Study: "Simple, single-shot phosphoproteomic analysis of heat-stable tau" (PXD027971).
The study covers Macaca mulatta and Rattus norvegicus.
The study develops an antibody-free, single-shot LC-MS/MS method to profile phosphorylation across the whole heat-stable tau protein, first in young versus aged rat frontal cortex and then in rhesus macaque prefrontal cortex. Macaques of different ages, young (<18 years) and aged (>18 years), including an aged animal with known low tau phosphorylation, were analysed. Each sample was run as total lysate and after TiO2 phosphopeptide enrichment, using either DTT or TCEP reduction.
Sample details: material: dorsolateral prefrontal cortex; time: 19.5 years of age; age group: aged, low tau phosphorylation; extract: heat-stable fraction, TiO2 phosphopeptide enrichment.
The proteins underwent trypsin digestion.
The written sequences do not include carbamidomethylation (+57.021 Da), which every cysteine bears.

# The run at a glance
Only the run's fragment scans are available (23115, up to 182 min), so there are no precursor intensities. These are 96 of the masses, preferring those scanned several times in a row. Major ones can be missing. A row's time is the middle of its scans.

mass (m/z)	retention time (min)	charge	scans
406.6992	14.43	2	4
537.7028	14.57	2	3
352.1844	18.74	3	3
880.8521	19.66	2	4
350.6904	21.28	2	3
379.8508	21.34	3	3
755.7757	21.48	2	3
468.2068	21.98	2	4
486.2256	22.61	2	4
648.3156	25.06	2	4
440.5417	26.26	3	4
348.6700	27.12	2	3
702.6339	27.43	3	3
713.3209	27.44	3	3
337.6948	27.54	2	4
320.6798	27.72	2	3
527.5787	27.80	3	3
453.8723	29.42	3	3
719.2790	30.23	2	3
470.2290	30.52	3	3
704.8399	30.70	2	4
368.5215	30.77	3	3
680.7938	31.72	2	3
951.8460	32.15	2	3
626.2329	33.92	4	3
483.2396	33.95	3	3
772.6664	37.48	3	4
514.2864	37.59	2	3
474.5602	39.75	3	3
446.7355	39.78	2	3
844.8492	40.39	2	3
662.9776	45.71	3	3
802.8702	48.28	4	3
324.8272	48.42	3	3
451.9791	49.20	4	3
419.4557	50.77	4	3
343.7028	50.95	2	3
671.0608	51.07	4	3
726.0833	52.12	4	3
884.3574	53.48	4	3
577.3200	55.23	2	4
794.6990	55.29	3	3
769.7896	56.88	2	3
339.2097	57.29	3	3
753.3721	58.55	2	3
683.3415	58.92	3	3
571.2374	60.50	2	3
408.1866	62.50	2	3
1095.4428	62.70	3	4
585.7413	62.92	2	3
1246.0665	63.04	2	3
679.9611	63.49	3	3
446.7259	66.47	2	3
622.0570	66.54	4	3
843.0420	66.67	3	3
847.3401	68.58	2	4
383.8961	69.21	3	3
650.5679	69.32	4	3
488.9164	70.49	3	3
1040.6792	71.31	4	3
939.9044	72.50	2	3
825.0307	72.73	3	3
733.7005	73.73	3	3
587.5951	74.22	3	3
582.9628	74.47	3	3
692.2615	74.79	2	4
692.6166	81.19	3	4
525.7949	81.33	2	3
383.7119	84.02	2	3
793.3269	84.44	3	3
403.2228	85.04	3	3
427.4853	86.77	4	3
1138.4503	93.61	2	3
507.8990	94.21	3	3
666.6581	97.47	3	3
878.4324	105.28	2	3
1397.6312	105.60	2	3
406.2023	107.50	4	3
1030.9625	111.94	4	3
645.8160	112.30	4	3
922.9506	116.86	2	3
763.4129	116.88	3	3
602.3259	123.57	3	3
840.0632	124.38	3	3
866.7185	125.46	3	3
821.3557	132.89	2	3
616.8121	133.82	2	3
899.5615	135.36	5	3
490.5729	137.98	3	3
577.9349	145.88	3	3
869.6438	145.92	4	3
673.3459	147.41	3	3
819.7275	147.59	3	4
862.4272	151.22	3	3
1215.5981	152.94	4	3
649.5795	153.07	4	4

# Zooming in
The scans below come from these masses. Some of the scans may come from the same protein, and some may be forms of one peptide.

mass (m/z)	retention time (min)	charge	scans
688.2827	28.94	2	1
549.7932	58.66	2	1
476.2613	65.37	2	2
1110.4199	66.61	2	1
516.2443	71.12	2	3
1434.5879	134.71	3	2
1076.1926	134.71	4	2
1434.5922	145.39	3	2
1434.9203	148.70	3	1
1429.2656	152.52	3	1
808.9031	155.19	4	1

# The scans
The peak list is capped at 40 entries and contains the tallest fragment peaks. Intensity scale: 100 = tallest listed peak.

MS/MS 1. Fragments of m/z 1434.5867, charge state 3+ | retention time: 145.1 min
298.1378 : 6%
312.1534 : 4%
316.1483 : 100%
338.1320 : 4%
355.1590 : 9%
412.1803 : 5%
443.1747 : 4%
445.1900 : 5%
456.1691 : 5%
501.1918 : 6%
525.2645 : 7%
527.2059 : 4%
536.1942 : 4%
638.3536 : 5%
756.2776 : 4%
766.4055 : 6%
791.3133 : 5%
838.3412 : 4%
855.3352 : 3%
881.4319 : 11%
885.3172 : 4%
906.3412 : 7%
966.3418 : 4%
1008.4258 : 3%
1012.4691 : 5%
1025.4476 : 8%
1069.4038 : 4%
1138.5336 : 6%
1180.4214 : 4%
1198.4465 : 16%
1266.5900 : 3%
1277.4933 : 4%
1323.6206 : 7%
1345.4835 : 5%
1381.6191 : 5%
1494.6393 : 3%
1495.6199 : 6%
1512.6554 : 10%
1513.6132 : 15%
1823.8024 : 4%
Annotation: 316.1483 (y3) | 445.1900 (y4) | 501.1918 (b5) | 855.3352 (b8) | 1025.4476 (b10) | 1138.5336 (b11) | 1266.5900 (b12) | 1381.6191 (b13) | 1512.6554 (b14) | 1823.8024 (b17) | 298.1378 (y3-H2O) | 1008.4258 (b10-NH3) | 1494.6393 (b14-H2O) | 1495.6199 (b14-NH3) | 312.1534 (internal PVD) | 355.1590 (internal PQE) | 412.1803 (internal PQEG) | 443.1747 (internal PSEE) | 456.1691 (internal PDNE) | 525.2645 (internal PQEGI) | 527.2059 (internal PDNEA) | 536.1942 (internal QDYE)
Possible peptides:
#1 NEEGAPQEGILQDMPVDPDNEAYEM(+15.99)PSEEGYQDYEPEA, 90%
Source protein: Alpha-synuclein (SNCA, P61143)

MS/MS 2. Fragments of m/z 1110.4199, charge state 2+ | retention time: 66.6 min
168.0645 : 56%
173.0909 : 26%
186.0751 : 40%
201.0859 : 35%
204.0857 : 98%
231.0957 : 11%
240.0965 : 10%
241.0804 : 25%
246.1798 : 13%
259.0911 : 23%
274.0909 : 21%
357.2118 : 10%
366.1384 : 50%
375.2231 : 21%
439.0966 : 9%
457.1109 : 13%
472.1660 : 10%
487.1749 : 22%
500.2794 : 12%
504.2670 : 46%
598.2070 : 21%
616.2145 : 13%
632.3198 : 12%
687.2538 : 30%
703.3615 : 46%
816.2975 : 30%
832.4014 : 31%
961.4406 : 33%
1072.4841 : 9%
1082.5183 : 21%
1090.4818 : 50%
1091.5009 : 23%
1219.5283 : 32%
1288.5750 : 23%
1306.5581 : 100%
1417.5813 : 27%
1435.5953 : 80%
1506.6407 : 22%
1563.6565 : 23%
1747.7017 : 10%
Annotation: 246.1798 (y2) | 375.2231 (y3) | 504.2670 (y4) | 632.3198 (y5) | 703.3615 (y6) | 832.4014 (y7) | 961.4406 (y8) | 1090.4818 (y9) | 1219.5283 (y10) | 1306.5581 (y11) | 1435.5953 (y12) | 1506.6407 (y13) | 1563.6565 (y14) | 201.0859 (b2) | 357.2118 (y3-H2O) | 1072.4841 (y9-H2O) | 1417.5813 (y12-H2O) | 1747.7017 (y16-H2O) | 472.1660 (b5-H3PO4) | 616.2145 (b7-H3PO4) | 687.2538 (b8-H3PO4) | 816.2975 (b9-H3PO4) | 173.0909 (a2) | 231.0957 (internal EE-CO) | 241.0804 (internal EE-H2O) | 259.0911 (internal EE)
Possible peptides:
#1 AESS(+79.97)DSGAESEEEEAQEEVK, 45%
#2 AES(+79.97)SDSGAESEEEEAQEEVK, 25%
#3 AESSDS(+79.97)GAESEEEEAQEEVK, 25%
The fragments leave the site open.
Source protein: Acyl-CoA-binding domain-containing protein 5 (ACBD5, A0A5F8ABH2)

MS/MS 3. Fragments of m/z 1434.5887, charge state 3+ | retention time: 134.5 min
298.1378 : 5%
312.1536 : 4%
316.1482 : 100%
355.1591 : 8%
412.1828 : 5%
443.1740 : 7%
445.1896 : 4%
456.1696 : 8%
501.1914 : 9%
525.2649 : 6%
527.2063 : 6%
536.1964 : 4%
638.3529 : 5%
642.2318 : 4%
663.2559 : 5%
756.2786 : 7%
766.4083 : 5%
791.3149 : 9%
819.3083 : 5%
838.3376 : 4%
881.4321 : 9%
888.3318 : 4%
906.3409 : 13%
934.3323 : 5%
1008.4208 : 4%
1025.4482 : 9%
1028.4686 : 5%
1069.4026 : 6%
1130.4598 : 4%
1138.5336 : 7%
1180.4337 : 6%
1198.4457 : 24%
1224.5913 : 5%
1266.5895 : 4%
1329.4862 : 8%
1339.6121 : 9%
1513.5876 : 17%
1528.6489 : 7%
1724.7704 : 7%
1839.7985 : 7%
The same precursor as scan 1, but 11 min earlier. A modification may sit on another residue here, which would move the fragments between the two sites. Shared peaks include that scan's b5, b10, b11, b12, y3 and y4.
Annotation: 316.1482 (y3) | 445.1896 (y4) | 1513.5876 (y13) | 501.1914 (b5) | 1025.4482 (b10) | 1138.5336 (b11) | 1266.5895 (b12) | 1528.6489 (b14) | 1724.7704 (b16) | 1839.7985 (b17) | 298.1378 (y3-H2O) | 1008.4208 (b10-NH3) | 312.1536 (internal PVD) | 355.1591 (internal PQE) | 412.1828 (internal PQEG) | 443.1740 (internal PSEE) | 456.1696 (internal PDNE) | 525.2649 (internal PQEGI) | 527.2063 (internal PDNEA) | 536.1964 (internal QDYE) | 663.2559 (internal PSEEGY)
Possible peptides:
#1 NEEGAPQEGILQDM(+15.99)PVDPDNEAYEMPSEEGYQDYEPEA, 90%
Source protein: Alpha-synuclein (SNCA, P61143)

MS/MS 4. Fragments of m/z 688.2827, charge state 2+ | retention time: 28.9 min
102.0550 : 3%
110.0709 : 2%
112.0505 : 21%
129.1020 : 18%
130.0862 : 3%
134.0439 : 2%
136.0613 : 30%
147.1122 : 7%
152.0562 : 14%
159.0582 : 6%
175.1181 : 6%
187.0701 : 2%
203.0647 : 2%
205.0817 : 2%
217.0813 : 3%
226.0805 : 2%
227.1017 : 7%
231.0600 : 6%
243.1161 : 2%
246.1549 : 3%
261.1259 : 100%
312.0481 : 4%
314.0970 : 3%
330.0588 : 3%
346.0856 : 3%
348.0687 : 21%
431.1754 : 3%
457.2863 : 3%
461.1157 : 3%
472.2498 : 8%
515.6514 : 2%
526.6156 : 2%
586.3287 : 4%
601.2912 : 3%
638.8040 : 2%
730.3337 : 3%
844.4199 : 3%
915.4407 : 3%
Annotation: 175.1181 (y1) | 457.2863 (y4) | 586.3287 (y5) | 844.4199 (y7) | 915.4407 (y8) | 231.0600 (b2) | 346.0856 (b3) | 461.1157 (b4) | 203.0647 (a2) | 102.0550 (immonium E)
Possible peptides:
#1 DDDDAEEEGPKR, 90%
Source protein: Transcription factor 25 (TCF25, A0A1D5Q5N5)

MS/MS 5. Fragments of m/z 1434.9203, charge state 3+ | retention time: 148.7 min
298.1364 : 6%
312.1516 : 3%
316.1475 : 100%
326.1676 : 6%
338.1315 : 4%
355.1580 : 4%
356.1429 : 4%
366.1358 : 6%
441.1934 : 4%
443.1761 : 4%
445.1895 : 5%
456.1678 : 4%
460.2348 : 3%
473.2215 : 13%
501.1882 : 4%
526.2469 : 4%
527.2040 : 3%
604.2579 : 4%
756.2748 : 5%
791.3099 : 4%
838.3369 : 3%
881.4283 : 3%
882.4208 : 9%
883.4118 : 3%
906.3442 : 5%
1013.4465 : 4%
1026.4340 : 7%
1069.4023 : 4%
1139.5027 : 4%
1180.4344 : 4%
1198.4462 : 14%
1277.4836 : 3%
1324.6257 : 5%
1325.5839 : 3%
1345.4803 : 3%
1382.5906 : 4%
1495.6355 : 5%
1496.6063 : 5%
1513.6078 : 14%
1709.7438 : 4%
Annotation: 316.1475 (y3) | 445.1895 (y4) | 1513.6078 (y13) | 501.1882 (b5) | 1026.4340 (b10) | 1139.5027 (b11) | 1382.5906 (b13) | 1709.7438 (b16) | 298.1364 (y3-H2O) | 1495.6355 (b14-H2O) | 1496.6063 (b14-NH3) | 312.1516 (internal PVD) | 338.1315 (internal PQ(+0.98)E-H2O) | 355.1580 (internal EGAP) | 356.1429 (internal PQ(+0.98)E) | 443.1761 (internal PSEE) | 456.1678 (internal PDNE) | 526.2469 (internal PQ(+0.98)EGI) | 527.2040 (internal PDNEA)
Possible peptides:
#1 NEEGAPQ(+0.98)EGILQDMPVDPDNEAYEM(+15.99)PSEEGYQDYEPEA, 35%
#2 NEEGAPQ(+0.98)EGILQDMPVDPDNEAYEMP(+15.99)SEEGYQDYEPEA, 5%
#3 NEEGAPQ(+0.98)EGILQDMPVDP(+15.99)DNEAYEMPSEEGYQDYEPEA, 5%
The fragments leave the site open.
Source protein: Alpha-synuclein (SNCA, P61143), if the peptide is right

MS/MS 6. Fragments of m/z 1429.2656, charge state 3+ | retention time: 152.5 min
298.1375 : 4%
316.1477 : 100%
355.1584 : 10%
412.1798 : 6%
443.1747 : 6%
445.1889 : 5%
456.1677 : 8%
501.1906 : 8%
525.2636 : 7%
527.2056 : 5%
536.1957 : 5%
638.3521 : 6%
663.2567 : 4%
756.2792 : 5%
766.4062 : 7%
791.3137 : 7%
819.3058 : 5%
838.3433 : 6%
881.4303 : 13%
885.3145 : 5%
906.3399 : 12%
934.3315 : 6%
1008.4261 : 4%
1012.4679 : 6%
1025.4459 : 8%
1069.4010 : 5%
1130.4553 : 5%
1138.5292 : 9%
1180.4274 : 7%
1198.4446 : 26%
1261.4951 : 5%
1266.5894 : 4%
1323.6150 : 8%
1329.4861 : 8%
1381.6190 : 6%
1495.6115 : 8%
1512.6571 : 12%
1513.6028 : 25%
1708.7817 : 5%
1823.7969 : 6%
Against scan 1, this peptide measures about 15.96 Da lighter. Recurring here: that scan's b10, b11, b12, b13, b14, b17, y3 and y4.
Annotation: 316.1477 (y3) | 445.1889 (y4) | 1329.4861 (y11) | 1513.6028 (y13) | 501.1906 (b5) | 1025.4459 (b10) | 1138.5292 (b11) | 1266.5894 (b12) | 1381.6190 (b13) | 1512.6571 (b14) | 1708.7817 (b16) | 1823.7969 (b17) | 298.1375 (y3-H2O) | 1008.4261 (b10-NH3) | 1495.6115 (b14-NH3) | 355.1584 (internal PQE) | 412.1798 (internal PQEG) | 443.1747 (internal PSEE) | 456.1677 (internal PDNE) | 525.2636 (internal PQEGI) | 527.2056 (internal PDNEA) | 536.1957 (internal QDYE) | 663.2567 (internal PSEEGY)
Possible peptides:
#1 NEEGAPQEGILQDMPVDPDNEAYEMPSEEGYQDYEPEA, 90%
Source protein: Alpha-synuclein (SNCA, P61143)

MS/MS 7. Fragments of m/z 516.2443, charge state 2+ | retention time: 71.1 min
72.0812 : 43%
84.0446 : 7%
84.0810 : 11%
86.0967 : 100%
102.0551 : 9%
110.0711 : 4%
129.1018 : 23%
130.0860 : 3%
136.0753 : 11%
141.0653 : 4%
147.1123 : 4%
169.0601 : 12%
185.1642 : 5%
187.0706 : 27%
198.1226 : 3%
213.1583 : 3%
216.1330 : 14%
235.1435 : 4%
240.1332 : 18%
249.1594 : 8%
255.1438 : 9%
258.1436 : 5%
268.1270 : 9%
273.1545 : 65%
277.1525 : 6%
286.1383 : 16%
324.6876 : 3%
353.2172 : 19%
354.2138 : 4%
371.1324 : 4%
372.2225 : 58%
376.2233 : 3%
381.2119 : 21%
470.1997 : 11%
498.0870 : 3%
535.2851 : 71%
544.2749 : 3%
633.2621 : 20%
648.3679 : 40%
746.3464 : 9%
Annotation: 147.1123 (y1) | 371.1324 (y3) | 470.1997 (y4) | 633.2621 (y5) | 746.3464 (y6) | 187.0706 (b2) | 286.1383 (b3) | 129.1018 (y1-H2O) | 130.0860 (y1-NH3) | 216.1330 (y2-H3PO4) | 273.1545 (y3-H3PO4) | 372.2225 (y4-H3PO4) | 535.2851 (y5-H3PO4) | 648.3679 (y6-H3PO4) | 324.6876 (y6-H3PO4++) | 169.0601 (b2-H2O) | 268.1270 (b3-H2O) | 381.2119 (b4-H2O) | 544.2749 (b5-H2O) | 102.0551 (a1) | 258.1436 (a3) | 185.1642 (internal VL-CO) | 213.1583 (internal VL) | 249.1594 (internal LY-CO) | 277.1525 (internal LY) | 376.2233 (internal VLY) | 72.0812 (immonium V) | 84.0446 (immonium E-H2O) | 84.0810 (immonium K-NH3) | 86.0967 (immonium L/I) | 136.0753 (immonium Y)
Possible peptides:
#1 EGVLYVGS(+79.97)K, 99%
Source protein: Alpha-synuclein (SNCA, P61143) (or a close relative)

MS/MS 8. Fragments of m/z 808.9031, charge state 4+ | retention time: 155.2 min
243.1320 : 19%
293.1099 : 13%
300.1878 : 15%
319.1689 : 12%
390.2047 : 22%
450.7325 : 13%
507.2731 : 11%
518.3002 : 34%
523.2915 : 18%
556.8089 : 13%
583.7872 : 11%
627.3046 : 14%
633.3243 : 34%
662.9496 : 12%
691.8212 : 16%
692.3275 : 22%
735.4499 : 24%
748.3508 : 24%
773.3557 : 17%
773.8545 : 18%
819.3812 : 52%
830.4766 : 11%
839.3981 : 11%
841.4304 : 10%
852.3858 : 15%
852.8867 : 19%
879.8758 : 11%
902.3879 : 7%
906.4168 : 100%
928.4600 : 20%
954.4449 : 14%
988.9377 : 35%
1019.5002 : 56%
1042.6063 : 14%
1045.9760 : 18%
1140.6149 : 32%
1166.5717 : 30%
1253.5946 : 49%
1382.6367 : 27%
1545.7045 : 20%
Annotation: no ion series assigned
Possible peptides: unassigned

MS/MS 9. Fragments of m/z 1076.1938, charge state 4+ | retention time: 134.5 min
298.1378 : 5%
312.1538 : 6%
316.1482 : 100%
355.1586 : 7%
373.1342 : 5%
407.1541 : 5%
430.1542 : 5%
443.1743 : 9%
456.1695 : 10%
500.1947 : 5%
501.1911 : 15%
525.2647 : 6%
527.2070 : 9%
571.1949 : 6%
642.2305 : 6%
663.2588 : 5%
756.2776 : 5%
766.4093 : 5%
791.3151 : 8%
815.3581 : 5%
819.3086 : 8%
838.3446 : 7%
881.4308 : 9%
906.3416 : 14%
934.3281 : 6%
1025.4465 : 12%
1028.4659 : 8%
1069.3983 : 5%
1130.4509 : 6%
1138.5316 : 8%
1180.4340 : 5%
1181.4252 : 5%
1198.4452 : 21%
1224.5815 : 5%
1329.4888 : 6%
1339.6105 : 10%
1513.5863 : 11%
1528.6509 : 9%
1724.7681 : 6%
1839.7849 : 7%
Same neutral mass as scan 3, at another charge and at about the same time. Shared peaks include scan 3's b5, b10, b11, b14, b16, b17, y3 and y13.
Annotation: 316.1482 (y3) | 1513.5863 (y13) | 373.1342 (b3) | 430.1542 (b4) | 501.1911 (b5) | 1025.4465 (b10) | 1138.5316 (b11) | 1528.6509 (b14) | 1724.7681 (b16) | 1839.7849 (b17) | 298.1378 (y3-H2O) | 312.1538 (internal PVD) | 355.1586 (internal PQE) | 407.1541 (internal YQD) | 443.1743 (internal PSEE) | 456.1695 (internal PDNE) | 500.1947 (internal PSEEG) | 525.2647 (internal PQEGI) | 527.2070 (internal PDNEA) | 663.2588 (internal PSEEGY)
Possible peptides:
#1 NEEGAPQEGILQDM(+15.99)PVDPDNEAYEMPSEEGYQDYEPEA, 90%
Source protein: Alpha-synuclein (SNCA, P61143)

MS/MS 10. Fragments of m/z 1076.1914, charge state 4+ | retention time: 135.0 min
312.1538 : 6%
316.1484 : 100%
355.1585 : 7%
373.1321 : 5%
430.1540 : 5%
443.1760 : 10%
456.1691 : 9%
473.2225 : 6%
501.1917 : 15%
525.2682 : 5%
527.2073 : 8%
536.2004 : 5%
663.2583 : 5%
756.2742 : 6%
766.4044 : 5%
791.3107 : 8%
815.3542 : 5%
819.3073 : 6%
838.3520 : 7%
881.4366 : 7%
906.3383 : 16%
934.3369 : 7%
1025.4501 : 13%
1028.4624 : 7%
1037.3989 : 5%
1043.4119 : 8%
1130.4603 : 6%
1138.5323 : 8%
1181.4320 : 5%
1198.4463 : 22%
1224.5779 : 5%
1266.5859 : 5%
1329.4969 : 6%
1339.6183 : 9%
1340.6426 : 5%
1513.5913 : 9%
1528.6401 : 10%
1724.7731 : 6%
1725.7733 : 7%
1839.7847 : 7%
The same neutral mass as scan 1, in a different charge state, but 10 min earlier. A modification may sit on another residue here, which would move the fragments between the two sites. Shared peaks include scan 1's b5, b10, b11, b12 and y3.
Annotation: 316.1484 (y3) | 1329.4969 (y11) | 1513.5913 (y13) | 373.1321 (b3) | 430.1540 (b4) | 501.1917 (b5) | 1025.4501 (b10) | 1138.5323 (b11) | 1266.5859 (b12) | 1528.6401 (b14) | 1724.7731 (b16) | 1839.7847 (b17) | 312.1538 (internal PVD) | 355.1585 (internal PQE) | 443.1760 (internal PSEE) | 456.1691 (internal PDNE) | 527.2073 (internal PDNEA) | 663.2583 (internal PSEEGY) | 1725.7733 (b16 13C)
Possible peptides:
#1 NEEGAPQEGILQDM(+15.99)PVDPDNEAYEMPSEEGYQDYEPEA, 90%
Source protein: Alpha-synuclein (SNCA, P61143)

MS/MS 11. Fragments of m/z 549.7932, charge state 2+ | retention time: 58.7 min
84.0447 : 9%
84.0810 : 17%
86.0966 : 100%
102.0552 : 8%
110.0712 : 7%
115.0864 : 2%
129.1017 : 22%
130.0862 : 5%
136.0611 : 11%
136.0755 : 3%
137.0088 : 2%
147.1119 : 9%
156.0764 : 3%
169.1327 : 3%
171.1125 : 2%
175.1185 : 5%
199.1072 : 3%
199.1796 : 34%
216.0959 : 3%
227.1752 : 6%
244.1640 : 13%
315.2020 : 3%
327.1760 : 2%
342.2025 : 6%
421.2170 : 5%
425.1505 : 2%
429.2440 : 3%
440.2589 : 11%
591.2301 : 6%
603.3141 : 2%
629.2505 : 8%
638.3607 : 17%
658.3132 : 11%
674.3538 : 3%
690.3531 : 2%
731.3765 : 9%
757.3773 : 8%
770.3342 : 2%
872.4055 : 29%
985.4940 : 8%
Annotation: 147.1119 (y1) | 244.1640 (y2) | 315.2020 (y3) | 429.2440 (y4) | 658.3132 (y6) | 757.3773 (y7) | 872.4055 (y8) | 985.4940 (y9) | 227.1752 (b2) | 342.2025 (b3) | 129.1017 (y1-H2O) | 130.0862 (y1-NH3) | 199.1796 (a2) | 84.0810 (immonium K-NH3) | 86.0966 (immonium L/I)
Possible peptides:
#1 ILDVNDNAPK, 99%
Source protein: Cadherin 11 (CDH11, F7GFF0)

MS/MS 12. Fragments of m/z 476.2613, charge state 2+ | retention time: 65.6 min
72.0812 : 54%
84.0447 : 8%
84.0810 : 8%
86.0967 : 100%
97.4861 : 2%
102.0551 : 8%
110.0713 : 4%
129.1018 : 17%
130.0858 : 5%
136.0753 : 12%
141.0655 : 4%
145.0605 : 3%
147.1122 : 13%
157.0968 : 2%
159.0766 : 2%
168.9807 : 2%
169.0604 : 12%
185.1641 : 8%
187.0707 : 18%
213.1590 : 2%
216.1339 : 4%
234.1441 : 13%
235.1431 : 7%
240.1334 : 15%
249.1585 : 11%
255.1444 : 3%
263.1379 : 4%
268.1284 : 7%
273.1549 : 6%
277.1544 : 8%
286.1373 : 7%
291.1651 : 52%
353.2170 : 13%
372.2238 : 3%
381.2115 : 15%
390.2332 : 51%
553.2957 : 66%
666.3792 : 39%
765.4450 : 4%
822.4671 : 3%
Relative to scan 7, this peptide measures about 79.97 Da lighter. The peaks in common include that scan's b2, b3 and y1. Moved by the same mass: scan 7's y3 to 291.1651, y4 to 390.2332, y5 to 553.2957, y6 to 666.3792.
Annotation: 147.1122 (y1) | 234.1441 (y2) | 291.1651 (y3) | 390.2332 (y4) | 553.2957 (y5) | 277.1544 (y5++) | 666.3792 (y6) | 765.4450 (y7) | 822.4671 (y8) | 187.0707 (b2) | 286.1373 (b3) | 129.1018 (y1-H2O) | 130.0858 (y1-NH3) | 216.1339 (y2-H2O) | 273.1549 (y3-H2O) | 372.2238 (y4-H2O) | 169.0604 (b2-H2O) | 268.1284 (b3-H2O) | 381.2115 (b4-H2O) | 102.0551 (a1) | 159.0766 (a2) | 145.0605 (internal GS) | 157.0968 (internal GV) | 185.1641 (internal VL-CO) | 213.1590 (internal VL) | 235.1431 (internal YV-CO) | 263.1379 (internal YV) | 72.0812 (immonium V) | 84.0447 (immonium E-H2O) | 84.0810 (immonium K-NH3) | 86.0967 (immonium L/I) | 136.0753 (immonium Y)
Possible peptides:
#1 EGVLYVGSK, 99%
Source protein: Alpha-synuclein (SNCA, P61143) (or a close relative)

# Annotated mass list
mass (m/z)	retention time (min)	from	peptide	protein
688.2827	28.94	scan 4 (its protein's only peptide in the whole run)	DDDDAEEEGPKR	TCF25 (rests on one peptide)
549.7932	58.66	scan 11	ILDVNDNAPK	CDH11
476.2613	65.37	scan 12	EGVLYVGSK	SNCA (or a close relative)
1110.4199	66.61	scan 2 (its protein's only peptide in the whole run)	AESS(+79.97)DSGAESEEEEAQEEVK (site uncertain)	ACBD5 (rests on one peptide)
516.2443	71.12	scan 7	EGVLYVGS(+79.97)K	SNCA (or a close relative)
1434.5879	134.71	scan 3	NEEGAPQEGILQDM(+15.99)PVDPDNEAYEMPSEEGYQDYEPEA	SNCA
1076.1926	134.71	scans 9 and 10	NEEGAPQEGILQDM(+15.99)PVDPDNEAYEMPSEEGYQDYEPEA	SNCA
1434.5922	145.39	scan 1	NEEGAPQEGILQDMPVDPDNEAYEM(+15.99)PSEEGYQDYEPEA	SNCA
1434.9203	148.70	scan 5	NEEGAPQ(+0.98)EGILQDMPVDPDNEAYEM(+15.99)PSEEGYQDYEPEA (only a guess)	SNCA, if the peptide is right
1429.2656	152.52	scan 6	NEEGAPQEGILQDMPVDPDNEAYEMPSEEGYQDYEPEA	SNCA
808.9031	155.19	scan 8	unlabelled	-

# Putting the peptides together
- Scans 1, 3, 6, 7, 9, 10 and 12: 2 peptides of Alpha-synuclein (SNCA, P61143). These scans cover residues 35-43 and 103-140 of its 140 residues. 1 of the peptides could also come from a close relative. Scan 5 may belong here too.